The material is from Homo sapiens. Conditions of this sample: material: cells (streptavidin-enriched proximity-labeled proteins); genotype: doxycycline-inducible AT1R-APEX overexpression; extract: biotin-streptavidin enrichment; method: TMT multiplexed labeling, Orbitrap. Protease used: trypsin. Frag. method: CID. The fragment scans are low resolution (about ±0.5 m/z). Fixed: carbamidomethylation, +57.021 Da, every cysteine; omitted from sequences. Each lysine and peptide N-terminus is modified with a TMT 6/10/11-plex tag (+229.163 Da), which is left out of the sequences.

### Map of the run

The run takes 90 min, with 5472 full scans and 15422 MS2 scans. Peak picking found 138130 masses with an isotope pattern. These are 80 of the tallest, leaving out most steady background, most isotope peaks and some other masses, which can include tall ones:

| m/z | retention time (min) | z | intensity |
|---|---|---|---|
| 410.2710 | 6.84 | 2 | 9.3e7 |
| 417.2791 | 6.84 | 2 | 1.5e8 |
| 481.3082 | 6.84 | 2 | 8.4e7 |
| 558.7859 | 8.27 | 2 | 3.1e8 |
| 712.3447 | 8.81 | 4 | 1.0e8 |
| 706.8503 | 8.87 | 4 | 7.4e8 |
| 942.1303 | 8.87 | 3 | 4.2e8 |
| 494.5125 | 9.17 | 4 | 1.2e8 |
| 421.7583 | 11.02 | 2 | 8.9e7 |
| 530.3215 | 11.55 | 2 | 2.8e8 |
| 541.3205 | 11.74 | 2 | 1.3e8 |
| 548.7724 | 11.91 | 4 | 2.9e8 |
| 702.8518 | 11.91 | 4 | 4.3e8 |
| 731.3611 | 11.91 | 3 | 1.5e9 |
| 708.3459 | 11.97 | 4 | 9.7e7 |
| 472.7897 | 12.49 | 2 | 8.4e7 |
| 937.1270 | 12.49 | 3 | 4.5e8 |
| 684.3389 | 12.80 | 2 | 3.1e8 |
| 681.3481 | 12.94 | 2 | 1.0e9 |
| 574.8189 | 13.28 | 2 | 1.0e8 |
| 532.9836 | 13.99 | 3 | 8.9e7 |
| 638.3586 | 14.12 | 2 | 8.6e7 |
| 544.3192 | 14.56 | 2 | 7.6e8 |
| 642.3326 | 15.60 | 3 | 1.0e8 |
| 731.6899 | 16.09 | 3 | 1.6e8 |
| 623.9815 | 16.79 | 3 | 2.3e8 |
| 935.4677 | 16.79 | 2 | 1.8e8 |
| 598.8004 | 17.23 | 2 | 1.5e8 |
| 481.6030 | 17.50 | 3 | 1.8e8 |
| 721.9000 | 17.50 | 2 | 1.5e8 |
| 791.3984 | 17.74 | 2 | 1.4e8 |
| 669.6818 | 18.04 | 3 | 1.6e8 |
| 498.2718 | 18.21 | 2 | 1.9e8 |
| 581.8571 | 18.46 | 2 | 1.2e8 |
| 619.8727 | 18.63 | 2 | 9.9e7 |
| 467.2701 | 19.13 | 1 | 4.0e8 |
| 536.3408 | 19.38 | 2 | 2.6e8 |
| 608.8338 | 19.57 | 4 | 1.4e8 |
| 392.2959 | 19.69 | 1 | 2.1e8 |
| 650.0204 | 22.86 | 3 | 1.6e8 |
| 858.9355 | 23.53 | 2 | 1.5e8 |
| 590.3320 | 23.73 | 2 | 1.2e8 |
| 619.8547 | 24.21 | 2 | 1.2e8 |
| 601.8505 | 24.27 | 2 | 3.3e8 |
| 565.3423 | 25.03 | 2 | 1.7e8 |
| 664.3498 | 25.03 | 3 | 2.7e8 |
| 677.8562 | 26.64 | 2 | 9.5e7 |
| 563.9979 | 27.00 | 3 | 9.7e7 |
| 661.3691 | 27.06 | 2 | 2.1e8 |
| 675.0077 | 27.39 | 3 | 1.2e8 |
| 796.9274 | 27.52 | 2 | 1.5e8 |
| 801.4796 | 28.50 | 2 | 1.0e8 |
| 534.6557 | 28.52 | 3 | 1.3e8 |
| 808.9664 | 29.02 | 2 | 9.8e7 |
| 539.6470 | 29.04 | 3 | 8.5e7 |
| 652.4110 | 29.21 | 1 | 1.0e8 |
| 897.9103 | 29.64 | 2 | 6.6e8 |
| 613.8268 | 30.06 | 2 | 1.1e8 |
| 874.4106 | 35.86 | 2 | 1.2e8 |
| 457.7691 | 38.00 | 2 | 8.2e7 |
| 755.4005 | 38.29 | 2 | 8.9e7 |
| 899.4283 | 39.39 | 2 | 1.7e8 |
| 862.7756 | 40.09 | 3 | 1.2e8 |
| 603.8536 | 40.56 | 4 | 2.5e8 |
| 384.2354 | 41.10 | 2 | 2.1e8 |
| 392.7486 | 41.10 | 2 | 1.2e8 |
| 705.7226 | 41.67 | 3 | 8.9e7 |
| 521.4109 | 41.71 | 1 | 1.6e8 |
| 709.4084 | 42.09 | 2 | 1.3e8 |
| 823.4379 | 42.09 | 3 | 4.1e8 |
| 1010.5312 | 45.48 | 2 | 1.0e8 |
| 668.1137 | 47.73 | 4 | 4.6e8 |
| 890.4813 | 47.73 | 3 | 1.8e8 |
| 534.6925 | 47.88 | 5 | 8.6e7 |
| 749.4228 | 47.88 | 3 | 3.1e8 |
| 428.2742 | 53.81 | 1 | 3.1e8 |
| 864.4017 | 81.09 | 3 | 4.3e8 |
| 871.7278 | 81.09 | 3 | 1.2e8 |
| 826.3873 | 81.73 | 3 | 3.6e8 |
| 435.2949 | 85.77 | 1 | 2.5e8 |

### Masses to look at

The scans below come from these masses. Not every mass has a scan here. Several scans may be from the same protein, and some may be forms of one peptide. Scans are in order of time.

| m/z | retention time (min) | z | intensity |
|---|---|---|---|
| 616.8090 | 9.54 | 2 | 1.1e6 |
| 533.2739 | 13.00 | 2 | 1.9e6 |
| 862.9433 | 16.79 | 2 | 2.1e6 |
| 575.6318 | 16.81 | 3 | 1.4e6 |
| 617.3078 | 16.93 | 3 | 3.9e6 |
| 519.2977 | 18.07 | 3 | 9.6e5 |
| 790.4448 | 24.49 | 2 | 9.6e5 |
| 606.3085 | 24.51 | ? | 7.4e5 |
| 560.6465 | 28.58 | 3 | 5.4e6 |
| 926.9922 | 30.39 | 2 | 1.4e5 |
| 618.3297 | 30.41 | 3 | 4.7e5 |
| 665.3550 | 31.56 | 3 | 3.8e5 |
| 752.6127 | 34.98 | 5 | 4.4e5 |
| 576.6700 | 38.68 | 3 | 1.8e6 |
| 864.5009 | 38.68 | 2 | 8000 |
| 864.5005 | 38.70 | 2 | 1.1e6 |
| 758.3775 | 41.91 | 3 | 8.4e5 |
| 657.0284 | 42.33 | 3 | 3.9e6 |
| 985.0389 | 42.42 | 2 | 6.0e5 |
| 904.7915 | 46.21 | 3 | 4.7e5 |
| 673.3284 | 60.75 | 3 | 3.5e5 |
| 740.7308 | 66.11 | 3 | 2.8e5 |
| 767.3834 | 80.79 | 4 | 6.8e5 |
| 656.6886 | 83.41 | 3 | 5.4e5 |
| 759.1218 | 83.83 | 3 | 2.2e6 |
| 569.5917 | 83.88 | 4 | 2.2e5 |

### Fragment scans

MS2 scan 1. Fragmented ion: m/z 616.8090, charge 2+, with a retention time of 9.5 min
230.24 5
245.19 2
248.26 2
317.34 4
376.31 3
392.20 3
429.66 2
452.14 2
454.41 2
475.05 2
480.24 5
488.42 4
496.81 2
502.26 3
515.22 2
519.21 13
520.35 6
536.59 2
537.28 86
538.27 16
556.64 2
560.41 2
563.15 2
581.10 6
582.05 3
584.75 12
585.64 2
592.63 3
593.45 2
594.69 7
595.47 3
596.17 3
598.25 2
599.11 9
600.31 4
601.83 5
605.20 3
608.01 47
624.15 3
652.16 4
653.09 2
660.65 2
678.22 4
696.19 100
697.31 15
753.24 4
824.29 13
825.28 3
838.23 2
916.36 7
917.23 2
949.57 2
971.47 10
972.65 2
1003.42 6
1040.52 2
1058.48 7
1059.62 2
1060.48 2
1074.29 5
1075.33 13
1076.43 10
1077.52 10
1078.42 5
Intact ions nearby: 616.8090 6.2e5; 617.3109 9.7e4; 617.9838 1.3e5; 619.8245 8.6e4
Top candidate: SYTDQFSR (confidence 99%)
Ion assignments: y4 = 537.28, y6 = 753.24, y7 = 916.36, b2 = 480.24, b4 = 696.19, b5 = 824.29, b6 = 971.47, b7 = 1058.48, y2-NH3 = 245.19, y3-NH3 = 392.20, y4-H2O = 519.21, b4-H2O = 678.22, prec-H2O++ = 608.01, y4-H2O isotope = 520.35, y4 isotope = 538.27, b4 isotope = 697.31, b5 isotope = 825.28, y7 isotope = 917.23, b6 isotope = 972.65, b7 isotope = 1059.62

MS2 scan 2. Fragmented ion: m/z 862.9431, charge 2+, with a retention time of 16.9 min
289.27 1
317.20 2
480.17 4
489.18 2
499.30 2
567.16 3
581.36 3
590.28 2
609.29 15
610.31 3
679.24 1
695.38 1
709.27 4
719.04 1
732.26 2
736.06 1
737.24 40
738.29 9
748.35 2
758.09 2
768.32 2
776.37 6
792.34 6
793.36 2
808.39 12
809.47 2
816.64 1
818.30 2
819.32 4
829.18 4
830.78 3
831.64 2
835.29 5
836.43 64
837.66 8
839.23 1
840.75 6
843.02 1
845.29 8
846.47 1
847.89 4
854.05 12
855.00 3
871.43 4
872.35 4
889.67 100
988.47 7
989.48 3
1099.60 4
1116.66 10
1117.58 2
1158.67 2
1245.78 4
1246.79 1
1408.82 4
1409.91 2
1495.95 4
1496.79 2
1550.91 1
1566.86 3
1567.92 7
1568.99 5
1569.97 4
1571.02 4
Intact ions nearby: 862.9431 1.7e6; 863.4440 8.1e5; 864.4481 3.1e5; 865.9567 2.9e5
Top candidate: SYEQVPPQGFTSR (confidence 99%)
Ion assignments: y5 = 567.16, y7 = 792.34, y8 = 889.67, y9 = 988.47, y10 = 1116.66, y11 = 1245.78, y12 = 1408.82, b1 = 317.20, b2 = 480.17, b3 = 609.29, b4 = 737.24, b5 = 836.43, b8 = 1158.67, y8-H2O = 871.43, y8-NH3 = 872.35, y10-NH3 = 1099.60, b5-NH3 = 819.32, a3 = 581.36, a4 = 709.27, a5 = 808.39, prec-H2O++ = 854.05, b3 isotope = 610.31, b4 isotope = 738.29, y7 isotope = 793.36, y9 isotope = 989.48, y10 isotope = 1117.58, y11 isotope = 1246.79, y12 isotope = 1409.91

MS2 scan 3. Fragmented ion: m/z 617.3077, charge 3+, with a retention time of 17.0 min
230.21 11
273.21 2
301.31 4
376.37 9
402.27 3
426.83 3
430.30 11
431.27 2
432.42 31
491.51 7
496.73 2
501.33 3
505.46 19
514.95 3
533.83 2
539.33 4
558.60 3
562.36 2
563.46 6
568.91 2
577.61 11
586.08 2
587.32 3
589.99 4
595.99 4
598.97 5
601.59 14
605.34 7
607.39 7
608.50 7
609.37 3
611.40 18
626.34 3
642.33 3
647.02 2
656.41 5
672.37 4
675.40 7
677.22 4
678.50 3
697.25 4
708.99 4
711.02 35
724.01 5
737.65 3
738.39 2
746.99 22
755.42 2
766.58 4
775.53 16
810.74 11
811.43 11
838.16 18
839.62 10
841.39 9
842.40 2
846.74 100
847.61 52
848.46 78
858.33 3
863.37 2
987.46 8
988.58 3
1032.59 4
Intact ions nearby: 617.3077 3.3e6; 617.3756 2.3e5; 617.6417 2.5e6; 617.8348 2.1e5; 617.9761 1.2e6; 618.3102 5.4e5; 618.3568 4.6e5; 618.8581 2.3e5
Top candidate: none found

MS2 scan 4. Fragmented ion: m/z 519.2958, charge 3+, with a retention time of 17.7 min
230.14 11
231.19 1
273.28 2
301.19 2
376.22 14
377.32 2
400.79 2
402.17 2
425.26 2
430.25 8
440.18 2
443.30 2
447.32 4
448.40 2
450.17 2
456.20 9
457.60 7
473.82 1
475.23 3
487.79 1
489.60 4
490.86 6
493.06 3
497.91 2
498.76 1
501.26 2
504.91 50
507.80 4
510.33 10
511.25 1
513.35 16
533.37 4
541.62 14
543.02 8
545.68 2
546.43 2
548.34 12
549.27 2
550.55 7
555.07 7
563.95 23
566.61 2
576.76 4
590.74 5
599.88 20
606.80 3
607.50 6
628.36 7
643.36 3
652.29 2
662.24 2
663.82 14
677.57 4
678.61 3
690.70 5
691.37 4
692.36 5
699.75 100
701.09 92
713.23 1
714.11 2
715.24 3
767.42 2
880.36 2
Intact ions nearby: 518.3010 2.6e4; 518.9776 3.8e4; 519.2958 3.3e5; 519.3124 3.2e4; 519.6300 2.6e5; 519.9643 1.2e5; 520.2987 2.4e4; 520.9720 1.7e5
Top candidate: AEAAALTETAK plus a sodium ion in place of a proton (+21.982 Da), site not determined (confidence 90%)
Ion assignments: y1 = 376.22, y2 = 447.32, y3 = 548.34, y4 = 699.75, y7++ = 493.06, y9++ = 563.95, y10++ = 628.36, b1 = 301.19, b5 = 643.36, b8++ = 504.91, a2 = 402.17, prec-H2O+++ = 513.35, y1 isotope = 377.32, y3 isotope = 549.27

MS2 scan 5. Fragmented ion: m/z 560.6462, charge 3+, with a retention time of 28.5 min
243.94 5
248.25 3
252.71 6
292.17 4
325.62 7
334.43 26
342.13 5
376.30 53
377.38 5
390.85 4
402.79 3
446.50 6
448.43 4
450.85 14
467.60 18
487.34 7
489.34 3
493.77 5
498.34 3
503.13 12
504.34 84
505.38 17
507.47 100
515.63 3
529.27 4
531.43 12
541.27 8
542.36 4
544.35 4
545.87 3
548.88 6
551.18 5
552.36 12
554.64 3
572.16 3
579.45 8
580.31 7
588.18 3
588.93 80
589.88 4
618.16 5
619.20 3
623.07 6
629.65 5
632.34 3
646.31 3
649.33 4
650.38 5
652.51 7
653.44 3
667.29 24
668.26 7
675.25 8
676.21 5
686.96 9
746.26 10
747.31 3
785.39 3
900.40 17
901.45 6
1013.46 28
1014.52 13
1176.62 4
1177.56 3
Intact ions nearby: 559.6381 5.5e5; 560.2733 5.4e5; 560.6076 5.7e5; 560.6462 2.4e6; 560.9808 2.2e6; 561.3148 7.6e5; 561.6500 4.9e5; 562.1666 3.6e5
Top candidate: ESIPEDLYQK (confidence 99%)
Ion assignments: y1 = 376.30, y2 = 504.34, y3 = 667.29, y3++ = 334.43, y5++ = 448.43, b5 = 785.39, b6 = 900.40, b6++ = 450.85, b7 = 1013.46, b7++ = 507.47, b8 = 1176.62, b8++ = 588.93, y3-H2O = 649.33, y7-H2O++ = 552.36, b3-H2O = 541.27, a3 = 531.43, y1 isotope = 377.38, y2 isotope = 505.38, b3-H2O isotope = 542.36, y3 isotope = 668.26, b6 isotope = 901.45, b7 isotope = 1014.52, b8 isotope = 1177.56

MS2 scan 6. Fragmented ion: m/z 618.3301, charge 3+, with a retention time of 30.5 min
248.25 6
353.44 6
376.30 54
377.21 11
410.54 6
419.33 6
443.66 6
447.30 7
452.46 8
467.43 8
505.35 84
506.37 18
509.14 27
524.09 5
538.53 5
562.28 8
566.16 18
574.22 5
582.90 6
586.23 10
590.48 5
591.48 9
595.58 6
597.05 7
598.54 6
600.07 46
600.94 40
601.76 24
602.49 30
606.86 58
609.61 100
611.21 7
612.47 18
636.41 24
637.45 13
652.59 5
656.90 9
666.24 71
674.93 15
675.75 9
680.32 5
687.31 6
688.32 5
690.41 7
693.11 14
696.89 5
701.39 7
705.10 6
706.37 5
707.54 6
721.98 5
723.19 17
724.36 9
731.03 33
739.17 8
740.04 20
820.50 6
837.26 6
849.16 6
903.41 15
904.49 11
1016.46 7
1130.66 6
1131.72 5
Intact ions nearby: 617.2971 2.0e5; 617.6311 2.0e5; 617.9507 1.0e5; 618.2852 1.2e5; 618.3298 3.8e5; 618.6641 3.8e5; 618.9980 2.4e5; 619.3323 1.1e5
Top candidate: DQLTTDLNSMEK (confidence 99%)
Ion assignments: y1 = 376.30, y2 = 505.35, y3 = 636.41, y4 = 723.19, y5++ = 419.33, b3 = 586.23, b4 = 687.31, b6 = 903.41, b6++ = 452.46, b7 = 1016.46, b7++ = 509.14, b8 = 1130.66, b8++ = 566.16, b9++ = 609.61, b10++ = 674.93, b11++ = 739.17, y4-NH3 = 706.37, prec-H2O+++ = 612.47, y1 isotope = 377.21, y2 isotope = 506.37, y3 isotope = 637.45, y4 isotope = 724.36, b6 isotope = 904.49, b8 isotope = 1131.72

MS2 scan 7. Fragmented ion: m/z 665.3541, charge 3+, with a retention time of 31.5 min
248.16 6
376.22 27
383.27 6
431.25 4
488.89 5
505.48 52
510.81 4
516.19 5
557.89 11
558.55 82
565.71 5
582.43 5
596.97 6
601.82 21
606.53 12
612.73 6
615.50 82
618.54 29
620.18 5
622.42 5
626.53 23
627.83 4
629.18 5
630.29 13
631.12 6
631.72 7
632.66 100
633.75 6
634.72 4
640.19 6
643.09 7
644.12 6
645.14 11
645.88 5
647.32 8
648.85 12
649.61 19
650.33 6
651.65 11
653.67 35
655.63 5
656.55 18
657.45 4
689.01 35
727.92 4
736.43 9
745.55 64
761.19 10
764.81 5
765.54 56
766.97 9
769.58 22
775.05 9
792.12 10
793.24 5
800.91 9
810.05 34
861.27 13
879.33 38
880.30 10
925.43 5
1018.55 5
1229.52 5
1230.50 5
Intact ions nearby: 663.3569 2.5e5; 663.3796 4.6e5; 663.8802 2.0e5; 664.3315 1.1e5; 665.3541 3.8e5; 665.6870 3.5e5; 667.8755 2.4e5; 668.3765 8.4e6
Top candidate: EDSGSSSPPGVFLEK (confidence 99%)
Ion assignments: y1 = 376.22, y2 = 505.48, y3 = 618.54, y4 = 765.54, y7 = 1018.55, y8++ = 558.55, y9++ = 601.82, y13++ = 761.19, b7 = 879.33, b8++ = 488.89, b11 = 1229.52, b11++ = 615.50, b13++ = 745.55, b14++ = 810.05, b7-H2O++ = 431.25, b11-H2O++ = 606.53, b13-H2O++ = 736.43, b14-H2O++ = 800.91, y11++ or b12++ = 689.01, b7 isotope = 880.30, b11 isotope = 1230.50

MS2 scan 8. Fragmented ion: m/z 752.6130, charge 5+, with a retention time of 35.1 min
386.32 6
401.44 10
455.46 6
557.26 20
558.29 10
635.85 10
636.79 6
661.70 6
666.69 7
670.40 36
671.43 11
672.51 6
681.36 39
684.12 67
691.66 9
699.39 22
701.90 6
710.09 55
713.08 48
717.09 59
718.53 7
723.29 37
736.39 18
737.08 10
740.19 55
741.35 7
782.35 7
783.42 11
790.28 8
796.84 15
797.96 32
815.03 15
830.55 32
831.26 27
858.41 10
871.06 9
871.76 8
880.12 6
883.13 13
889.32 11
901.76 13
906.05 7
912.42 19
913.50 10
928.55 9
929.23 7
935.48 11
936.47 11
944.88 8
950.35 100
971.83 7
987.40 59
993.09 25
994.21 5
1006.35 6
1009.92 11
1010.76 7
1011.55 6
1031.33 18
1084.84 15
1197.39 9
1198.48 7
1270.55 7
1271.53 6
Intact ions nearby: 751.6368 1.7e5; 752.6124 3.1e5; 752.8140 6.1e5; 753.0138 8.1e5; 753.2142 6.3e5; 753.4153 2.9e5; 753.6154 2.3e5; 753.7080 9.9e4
Top candidate: QAQILEPKPEPSLEIKPEQDGM(+15.99)EHVGR (confidence 99%)
Ion assignments: y11 = 1270.55, y11++ = 635.85, y13++ = 871.06, y14++ = 935.48, y15+++ = 661.70, y17+++ = 723.29, y19++ = 1197.39, y22+++ = 993.09, b3 = 557.26, b4 = 670.40, b5 = 783.42, b6 = 912.42, b8++ = 684.12, b10++ = 796.84, b12++ = 889.32, b14++ = 1009.92, b16+++ = 830.55, y7++ or a2 = 401.44, b4 isotope = 671.43, b6 isotope = 913.50, y11 isotope = 1271.53

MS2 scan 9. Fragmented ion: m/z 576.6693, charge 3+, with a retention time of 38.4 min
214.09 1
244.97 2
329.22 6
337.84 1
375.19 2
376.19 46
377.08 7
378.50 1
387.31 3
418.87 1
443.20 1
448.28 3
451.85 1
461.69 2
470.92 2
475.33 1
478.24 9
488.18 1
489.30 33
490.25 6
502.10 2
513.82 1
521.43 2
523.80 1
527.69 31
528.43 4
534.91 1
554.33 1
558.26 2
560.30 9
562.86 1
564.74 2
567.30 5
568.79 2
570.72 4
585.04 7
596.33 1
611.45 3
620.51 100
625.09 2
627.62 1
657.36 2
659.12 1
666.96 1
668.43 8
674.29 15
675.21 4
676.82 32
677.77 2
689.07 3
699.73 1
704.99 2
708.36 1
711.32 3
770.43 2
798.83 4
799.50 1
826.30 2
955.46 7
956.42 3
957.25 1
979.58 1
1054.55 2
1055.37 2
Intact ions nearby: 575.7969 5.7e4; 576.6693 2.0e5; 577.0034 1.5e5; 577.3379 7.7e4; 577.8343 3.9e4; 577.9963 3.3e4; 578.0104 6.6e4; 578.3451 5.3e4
Top candidate: VPGDIDEVNALK (confidence 99%)
Ion assignments: y1 = 376.19, y2 = 489.30, y3 = 560.30, y4 = 674.29, y5++ = 387.31, b1 = 329.22, b5 = 711.32, b6 = 826.30, b7 = 955.46, b7++ = 478.24, b8++ = 527.69, b10++ = 620.51, b11++ = 676.82, y4-NH3 = 657.36, prec-H2O+++ = 570.72, y1 isotope = 377.08, y2 isotope = 490.25, y4 isotope = 675.21, b7 isotope = 956.42

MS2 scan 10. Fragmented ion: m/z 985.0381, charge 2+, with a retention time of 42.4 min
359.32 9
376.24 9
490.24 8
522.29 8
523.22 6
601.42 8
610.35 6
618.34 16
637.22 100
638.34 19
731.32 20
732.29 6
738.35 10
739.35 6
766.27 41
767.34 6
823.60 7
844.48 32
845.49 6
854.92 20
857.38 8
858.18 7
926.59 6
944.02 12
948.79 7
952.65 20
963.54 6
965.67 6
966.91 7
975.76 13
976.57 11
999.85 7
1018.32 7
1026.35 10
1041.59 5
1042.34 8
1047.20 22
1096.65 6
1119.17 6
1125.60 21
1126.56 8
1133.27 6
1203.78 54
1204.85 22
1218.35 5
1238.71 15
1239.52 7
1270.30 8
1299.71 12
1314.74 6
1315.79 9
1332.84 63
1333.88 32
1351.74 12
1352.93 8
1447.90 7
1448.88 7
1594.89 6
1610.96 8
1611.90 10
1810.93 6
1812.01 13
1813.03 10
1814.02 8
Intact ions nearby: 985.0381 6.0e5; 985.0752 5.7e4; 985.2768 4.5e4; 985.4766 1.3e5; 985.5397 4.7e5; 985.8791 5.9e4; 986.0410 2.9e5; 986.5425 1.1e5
Top candidate: EYDEPYVLLQNK (confidence 99%)
Ion assignments: y1 = 376.24, y2 = 490.24, y3 = 618.34, y4 = 731.32, y5 = 844.48, y8 = 1203.78, y9 = 1332.84, y10 = 1447.90, y11 = 1610.96, b2 = 522.29, b3 = 637.22, b4 = 766.27, b6 = 1026.35, b7 = 1125.60, b8 = 1238.71, b9 = 1351.74, y3-NH3 = 601.42, y6-NH3 = 926.59, y9-H2O = 1314.74, y9-NH3 = 1315.79, a4 = 738.35, b1 or y1-NH3 = 359.32, b3 isotope = 638.34, y4 isotope = 732.29, b4 isotope = 767.34, b7 isotope = 1126.56, y8 isotope = 1204.85, b8 isotope = 1239.52, y9 isotope = 1333.88, b9 isotope = 1352.93, y10 isotope = 1448.88, y11 isotope = 1611.90

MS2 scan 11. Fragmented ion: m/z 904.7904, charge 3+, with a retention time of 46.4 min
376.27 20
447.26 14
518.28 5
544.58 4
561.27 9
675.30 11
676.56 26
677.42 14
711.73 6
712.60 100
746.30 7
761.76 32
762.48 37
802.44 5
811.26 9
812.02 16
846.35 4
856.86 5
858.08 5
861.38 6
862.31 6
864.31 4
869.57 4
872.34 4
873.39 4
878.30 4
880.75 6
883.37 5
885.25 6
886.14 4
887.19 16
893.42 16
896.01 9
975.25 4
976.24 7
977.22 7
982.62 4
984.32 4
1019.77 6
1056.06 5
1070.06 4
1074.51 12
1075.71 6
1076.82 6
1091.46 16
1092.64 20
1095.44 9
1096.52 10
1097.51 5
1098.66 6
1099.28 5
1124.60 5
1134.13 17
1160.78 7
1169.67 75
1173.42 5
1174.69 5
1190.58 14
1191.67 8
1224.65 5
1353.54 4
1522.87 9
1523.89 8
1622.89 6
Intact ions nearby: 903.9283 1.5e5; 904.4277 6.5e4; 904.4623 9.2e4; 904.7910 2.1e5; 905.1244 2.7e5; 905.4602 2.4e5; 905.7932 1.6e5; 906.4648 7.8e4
Top candidate: QFYDQALQ(+0.98)QAVVDDDANNAK (confidence 55%); or Q(+0.98)FYDQALQQAVVDDDANNAK (confidence 20%); or QFYDQ(+0.98)ALQQAVVDDDANNAK (confidence 10%); or QFYDQALQQ(+0.98)AVVDDDANNAK (confidence 10%)
Ion assignments (best match): y1 = 376.27, y2 = 447.26, y3 = 561.27, y4 = 675.30, y5 = 746.30, y6 = 861.38, y8 = 1091.46, y9 = 1190.58, b8 = 1224.65, b10++ = 712.60, b11 = 1522.87, b11++ = 761.76, b12++ = 811.26, y8-NH3 = 1074.51, y9-NH3 = 1173.42, y14-H2O++ = 856.86, b5-H2O = 893.42, b12-H2O++ = 802.44, b18-H2O++ = 1124.60, a5 = 883.37, b7 or y18-H2O++ = 1095.44, y9 isotope = 1191.67, b11 isotope = 1523.89

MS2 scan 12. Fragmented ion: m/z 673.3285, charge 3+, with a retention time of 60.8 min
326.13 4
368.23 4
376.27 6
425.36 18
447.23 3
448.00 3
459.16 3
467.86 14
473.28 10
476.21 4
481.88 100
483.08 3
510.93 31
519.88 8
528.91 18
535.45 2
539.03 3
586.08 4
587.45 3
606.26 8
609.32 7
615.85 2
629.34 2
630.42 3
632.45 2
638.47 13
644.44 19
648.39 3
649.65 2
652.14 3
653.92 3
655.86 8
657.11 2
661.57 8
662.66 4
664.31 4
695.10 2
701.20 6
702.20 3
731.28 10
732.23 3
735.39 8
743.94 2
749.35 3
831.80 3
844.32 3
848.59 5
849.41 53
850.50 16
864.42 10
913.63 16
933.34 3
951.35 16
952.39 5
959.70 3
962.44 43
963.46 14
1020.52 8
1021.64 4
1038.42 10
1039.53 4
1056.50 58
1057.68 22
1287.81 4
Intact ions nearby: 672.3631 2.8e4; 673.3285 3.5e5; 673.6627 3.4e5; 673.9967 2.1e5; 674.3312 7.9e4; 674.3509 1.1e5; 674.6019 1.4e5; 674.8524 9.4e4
Top candidate: FASAENIPDLPYDYSS (confidence 99%)
Ion assignments: y6 = 731.28, y7 = 844.32, y9 = 1056.50, b4 = 606.26, b5 = 735.39, b6 = 849.41, b6++ = 425.36, b7 = 962.44, b7++ = 481.88, b10 = 1287.81, b10++ = 644.44, b14++ = 913.63, y9-H2O = 1038.42, y9-H2O++ = 519.88, y6 isotope = 732.23, b6 isotope = 850.50, b7 isotope = 963.46, y9-H2O isotope = 1039.53, y9 isotope = 1057.68

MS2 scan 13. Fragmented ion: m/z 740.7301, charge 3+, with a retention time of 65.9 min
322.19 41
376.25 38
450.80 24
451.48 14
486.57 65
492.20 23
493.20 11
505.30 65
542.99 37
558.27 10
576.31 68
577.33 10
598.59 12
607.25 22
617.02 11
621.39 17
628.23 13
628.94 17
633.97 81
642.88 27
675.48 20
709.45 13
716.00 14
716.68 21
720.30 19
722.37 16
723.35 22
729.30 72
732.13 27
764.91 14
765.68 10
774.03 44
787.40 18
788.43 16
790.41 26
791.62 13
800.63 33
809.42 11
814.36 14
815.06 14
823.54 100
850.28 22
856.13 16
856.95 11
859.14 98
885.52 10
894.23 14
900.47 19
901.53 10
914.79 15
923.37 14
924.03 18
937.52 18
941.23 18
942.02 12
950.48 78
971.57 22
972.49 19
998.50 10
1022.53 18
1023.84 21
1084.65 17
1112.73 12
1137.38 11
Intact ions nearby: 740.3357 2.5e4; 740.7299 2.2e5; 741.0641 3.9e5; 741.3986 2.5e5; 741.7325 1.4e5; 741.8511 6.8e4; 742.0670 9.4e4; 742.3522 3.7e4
Top candidate: LSEEVLALNGDQTEGIFR (confidence 90%)
Ion assignments: y2 = 322.19, y4 = 492.20, y5 = 621.39, y6 = 722.37, y7 = 850.28, y9 = 1022.53, b5 = 787.40, b6 = 900.47, b7 = 971.57, b8 = 1084.65, b8++ = 542.99, b10++ = 628.23, b13++ = 800.63, b16++ = 950.48, b17++ = 1023.84, b6 isotope = 901.53

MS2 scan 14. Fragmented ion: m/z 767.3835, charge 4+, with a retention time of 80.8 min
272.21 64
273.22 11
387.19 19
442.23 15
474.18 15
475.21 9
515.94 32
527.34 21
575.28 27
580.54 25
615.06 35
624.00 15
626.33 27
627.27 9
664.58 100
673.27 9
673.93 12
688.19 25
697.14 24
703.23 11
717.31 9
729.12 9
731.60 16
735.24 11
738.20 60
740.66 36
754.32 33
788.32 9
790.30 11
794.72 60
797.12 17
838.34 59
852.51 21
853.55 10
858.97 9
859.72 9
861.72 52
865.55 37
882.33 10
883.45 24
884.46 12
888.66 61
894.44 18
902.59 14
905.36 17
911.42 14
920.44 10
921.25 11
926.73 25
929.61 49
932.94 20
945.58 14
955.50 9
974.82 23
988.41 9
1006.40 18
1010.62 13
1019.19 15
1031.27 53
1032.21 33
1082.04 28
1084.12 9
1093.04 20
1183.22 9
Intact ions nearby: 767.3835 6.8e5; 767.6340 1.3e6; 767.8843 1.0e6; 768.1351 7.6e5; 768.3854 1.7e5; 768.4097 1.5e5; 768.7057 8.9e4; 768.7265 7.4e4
Top candidate: TPVVQEFESVELSCIITDSQTSDPR (confidence 99%)
Ion assignments: y2 = 272.21, y3 = 387.19, y4 = 474.18, y5 = 575.28, y6 = 703.23, y7 = 790.30, y8 = 905.36, y9 = 1006.40, y13++ = 740.66, y14++ = 797.12, y15++ = 861.72, y16++ = 911.42, y18++ = 1019.19, b3 = 527.34, b4 = 626.33, b5 = 754.32, b6 = 883.45, b7++ = 515.94, b12++ = 794.72, b13++ = 838.34, b16++ = 1031.27, b17++ = 1082.04, y9-H2O = 988.41, b4 isotope = 627.27, b6 isotope = 884.46

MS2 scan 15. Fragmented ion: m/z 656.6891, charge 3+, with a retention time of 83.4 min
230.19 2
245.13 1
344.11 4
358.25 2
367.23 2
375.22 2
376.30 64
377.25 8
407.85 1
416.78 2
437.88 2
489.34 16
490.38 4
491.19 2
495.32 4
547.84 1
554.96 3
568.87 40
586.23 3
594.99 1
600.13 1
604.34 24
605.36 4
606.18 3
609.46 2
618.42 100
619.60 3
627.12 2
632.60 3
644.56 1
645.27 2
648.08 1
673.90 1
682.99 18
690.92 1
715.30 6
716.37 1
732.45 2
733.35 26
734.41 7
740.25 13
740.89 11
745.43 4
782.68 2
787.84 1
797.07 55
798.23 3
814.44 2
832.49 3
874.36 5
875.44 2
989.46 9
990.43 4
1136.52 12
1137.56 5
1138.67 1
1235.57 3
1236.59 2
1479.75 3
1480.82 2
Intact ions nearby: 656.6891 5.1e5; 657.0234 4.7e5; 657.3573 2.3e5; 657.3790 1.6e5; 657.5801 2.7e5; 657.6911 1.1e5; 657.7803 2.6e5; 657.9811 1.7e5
Top candidate: LCELEDFVEDLK (confidence 99%)
Ion assignments: y1 = 376.30, y2 = 489.34, y3 = 604.34, y5 = 832.49, b4 = 745.43, b5 = 874.36, b6 = 989.46, b6++ = 495.32, b7 = 1136.52, b7++ = 568.87, b8 = 1235.57, b8++ = 618.42, b9++ = 682.99, b10 = 1479.75, b10++ = 740.25, b11++ = 797.07, y4-H2O = 715.30, b8-H2O++ = 609.46, y4 or y10++ = 733.35, y1 isotope = 377.25, y3 isotope = 605.36, y4-H2O isotope = 716.37, b5 isotope = 875.44, b6 isotope = 990.43, b7 isotope = 1137.56, b8 isotope = 1236.59, b10 isotope = 1480.82

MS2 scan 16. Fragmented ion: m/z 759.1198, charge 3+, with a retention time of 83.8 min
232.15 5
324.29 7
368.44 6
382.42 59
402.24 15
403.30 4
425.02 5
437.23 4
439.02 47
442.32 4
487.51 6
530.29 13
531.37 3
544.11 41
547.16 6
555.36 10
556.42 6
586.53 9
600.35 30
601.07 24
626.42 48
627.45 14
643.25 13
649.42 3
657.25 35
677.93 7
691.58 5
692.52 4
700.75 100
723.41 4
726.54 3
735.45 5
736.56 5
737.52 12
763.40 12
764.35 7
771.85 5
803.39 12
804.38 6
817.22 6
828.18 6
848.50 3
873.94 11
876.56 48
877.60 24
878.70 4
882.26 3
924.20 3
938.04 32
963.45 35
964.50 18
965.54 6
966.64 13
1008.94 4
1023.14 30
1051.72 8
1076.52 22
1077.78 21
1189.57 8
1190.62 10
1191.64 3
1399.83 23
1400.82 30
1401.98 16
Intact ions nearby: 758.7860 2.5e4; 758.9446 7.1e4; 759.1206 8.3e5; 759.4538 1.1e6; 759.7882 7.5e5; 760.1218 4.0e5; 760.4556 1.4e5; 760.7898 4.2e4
Top candidate: VIIAHLPLLICCLQGLGR (confidence 99%)
Ion assignments: y2 = 232.15, y4 = 402.24, y5 = 530.29, y7 = 803.39, y8 = 963.45, y9 = 1076.52, y10 = 1189.57, y12 = 1399.83, y12++ = 700.75, b2 = 442.32, b3 = 555.36, b4 = 626.42, b5 = 763.40, b5++ = 382.42, b6 = 876.56, b6++ = 439.02, b7++ = 487.51, b8++ = 544.11, b9++ = 600.35, b10++ = 657.25, b13++ = 873.94, b14++ = 938.04, a5 = 735.45, y4 isotope = 403.30, y5 isotope = 531.37, b4 isotope = 627.45, b5 isotope = 764.35, y7 isotope = 804.38, b6 isotope = 877.60, y8 isotope = 964.50

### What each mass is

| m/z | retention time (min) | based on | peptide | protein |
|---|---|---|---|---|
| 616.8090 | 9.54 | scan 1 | SYTDQFSR | TJP1 |
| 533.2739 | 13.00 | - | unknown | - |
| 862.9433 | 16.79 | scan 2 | SYEQVPPQGFTSR | TJP1 |
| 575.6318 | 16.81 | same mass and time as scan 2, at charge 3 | SYEQVPPQGFTSR | TJP1 |
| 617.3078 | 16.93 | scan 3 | unknown | - |
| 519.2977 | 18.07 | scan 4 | AEAAALTETAK, carrying a sodium ion in place of a proton (+21.982 Da) at an undetermined site | ABCC4 |
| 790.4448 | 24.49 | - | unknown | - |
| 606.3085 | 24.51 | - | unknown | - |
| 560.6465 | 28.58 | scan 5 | ESIPEDLYQK | HLCS |
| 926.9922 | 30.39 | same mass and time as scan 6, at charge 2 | DQLTTDLNSMEK | TACC3 |
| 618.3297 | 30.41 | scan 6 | DQLTTDLNSMEK | TACC3 |
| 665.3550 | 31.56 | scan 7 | EDSGSSSPPGVFLEK | ARHGAP39 |
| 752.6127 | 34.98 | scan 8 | QAQILEPKPEPSLEIKPEQDGM(+15.99)EHVGR | HLCS |
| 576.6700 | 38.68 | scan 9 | VPGDIDEVNALK | ARHGAP39 |
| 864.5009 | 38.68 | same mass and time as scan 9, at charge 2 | VPGDIDEVNALK | ARHGAP39 |
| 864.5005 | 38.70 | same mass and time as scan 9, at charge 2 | VPGDIDEVNALK | ARHGAP39 |
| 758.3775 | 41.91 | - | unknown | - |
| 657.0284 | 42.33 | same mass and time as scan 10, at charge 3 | EYDEPYVLLQNK | ABCC4 |
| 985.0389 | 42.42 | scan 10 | EYDEPYVLLQNK | ABCC4 |
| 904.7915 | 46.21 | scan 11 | QFYDQALQ(+0.98)QAVVDDDANNAK (site uncertain) | CD81 |
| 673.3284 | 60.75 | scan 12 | FASAENIPDLPYDYSS | HLCS |
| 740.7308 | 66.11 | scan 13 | LSEEVLALNGDQTEGIFR | ARHGAP39 |
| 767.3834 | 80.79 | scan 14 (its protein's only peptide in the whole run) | TPVVQEFESVELSCIITDSQTSDPR | JAM3 (rests on one peptide) |
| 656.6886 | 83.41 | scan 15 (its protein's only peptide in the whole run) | LCELEDFVEDLK | KIAA1217 (rests on one peptide) |
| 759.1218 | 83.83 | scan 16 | VIIAHLPLLICCLQGLGR | PI4KA |
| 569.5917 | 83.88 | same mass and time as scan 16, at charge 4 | VIIAHLPLLICCLQGLGR | PI4KA |

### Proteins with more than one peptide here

- Scans 1 and 2: 2 peptides of Tight junction protein 1 (TJP1, Q07157). These scans cover residues 1065-1072 and 1198-1210 of its 1748 residues.
- Scans 4 and 10: 2 peptides of ATP-binding cassette sub-family C member 4 (ABCC4, O15439). These scans cover residues 1254-1265 and 1279-1289 of its 1325 residues.
- Scans 5, 8 and 12: 3 peptides of Biotin--protein ligase (HLCS, P50747). These scans cover residues 37-63, 122-137 and 223-232 of its 726 residues.
- Scans 7, 9 and 13: 3 peptides of Rho GTPase-activating protein 39 (ARHGAP39, Q9C0H5). These scans cover residues 167-181 and 915-944 of its 1083 residues.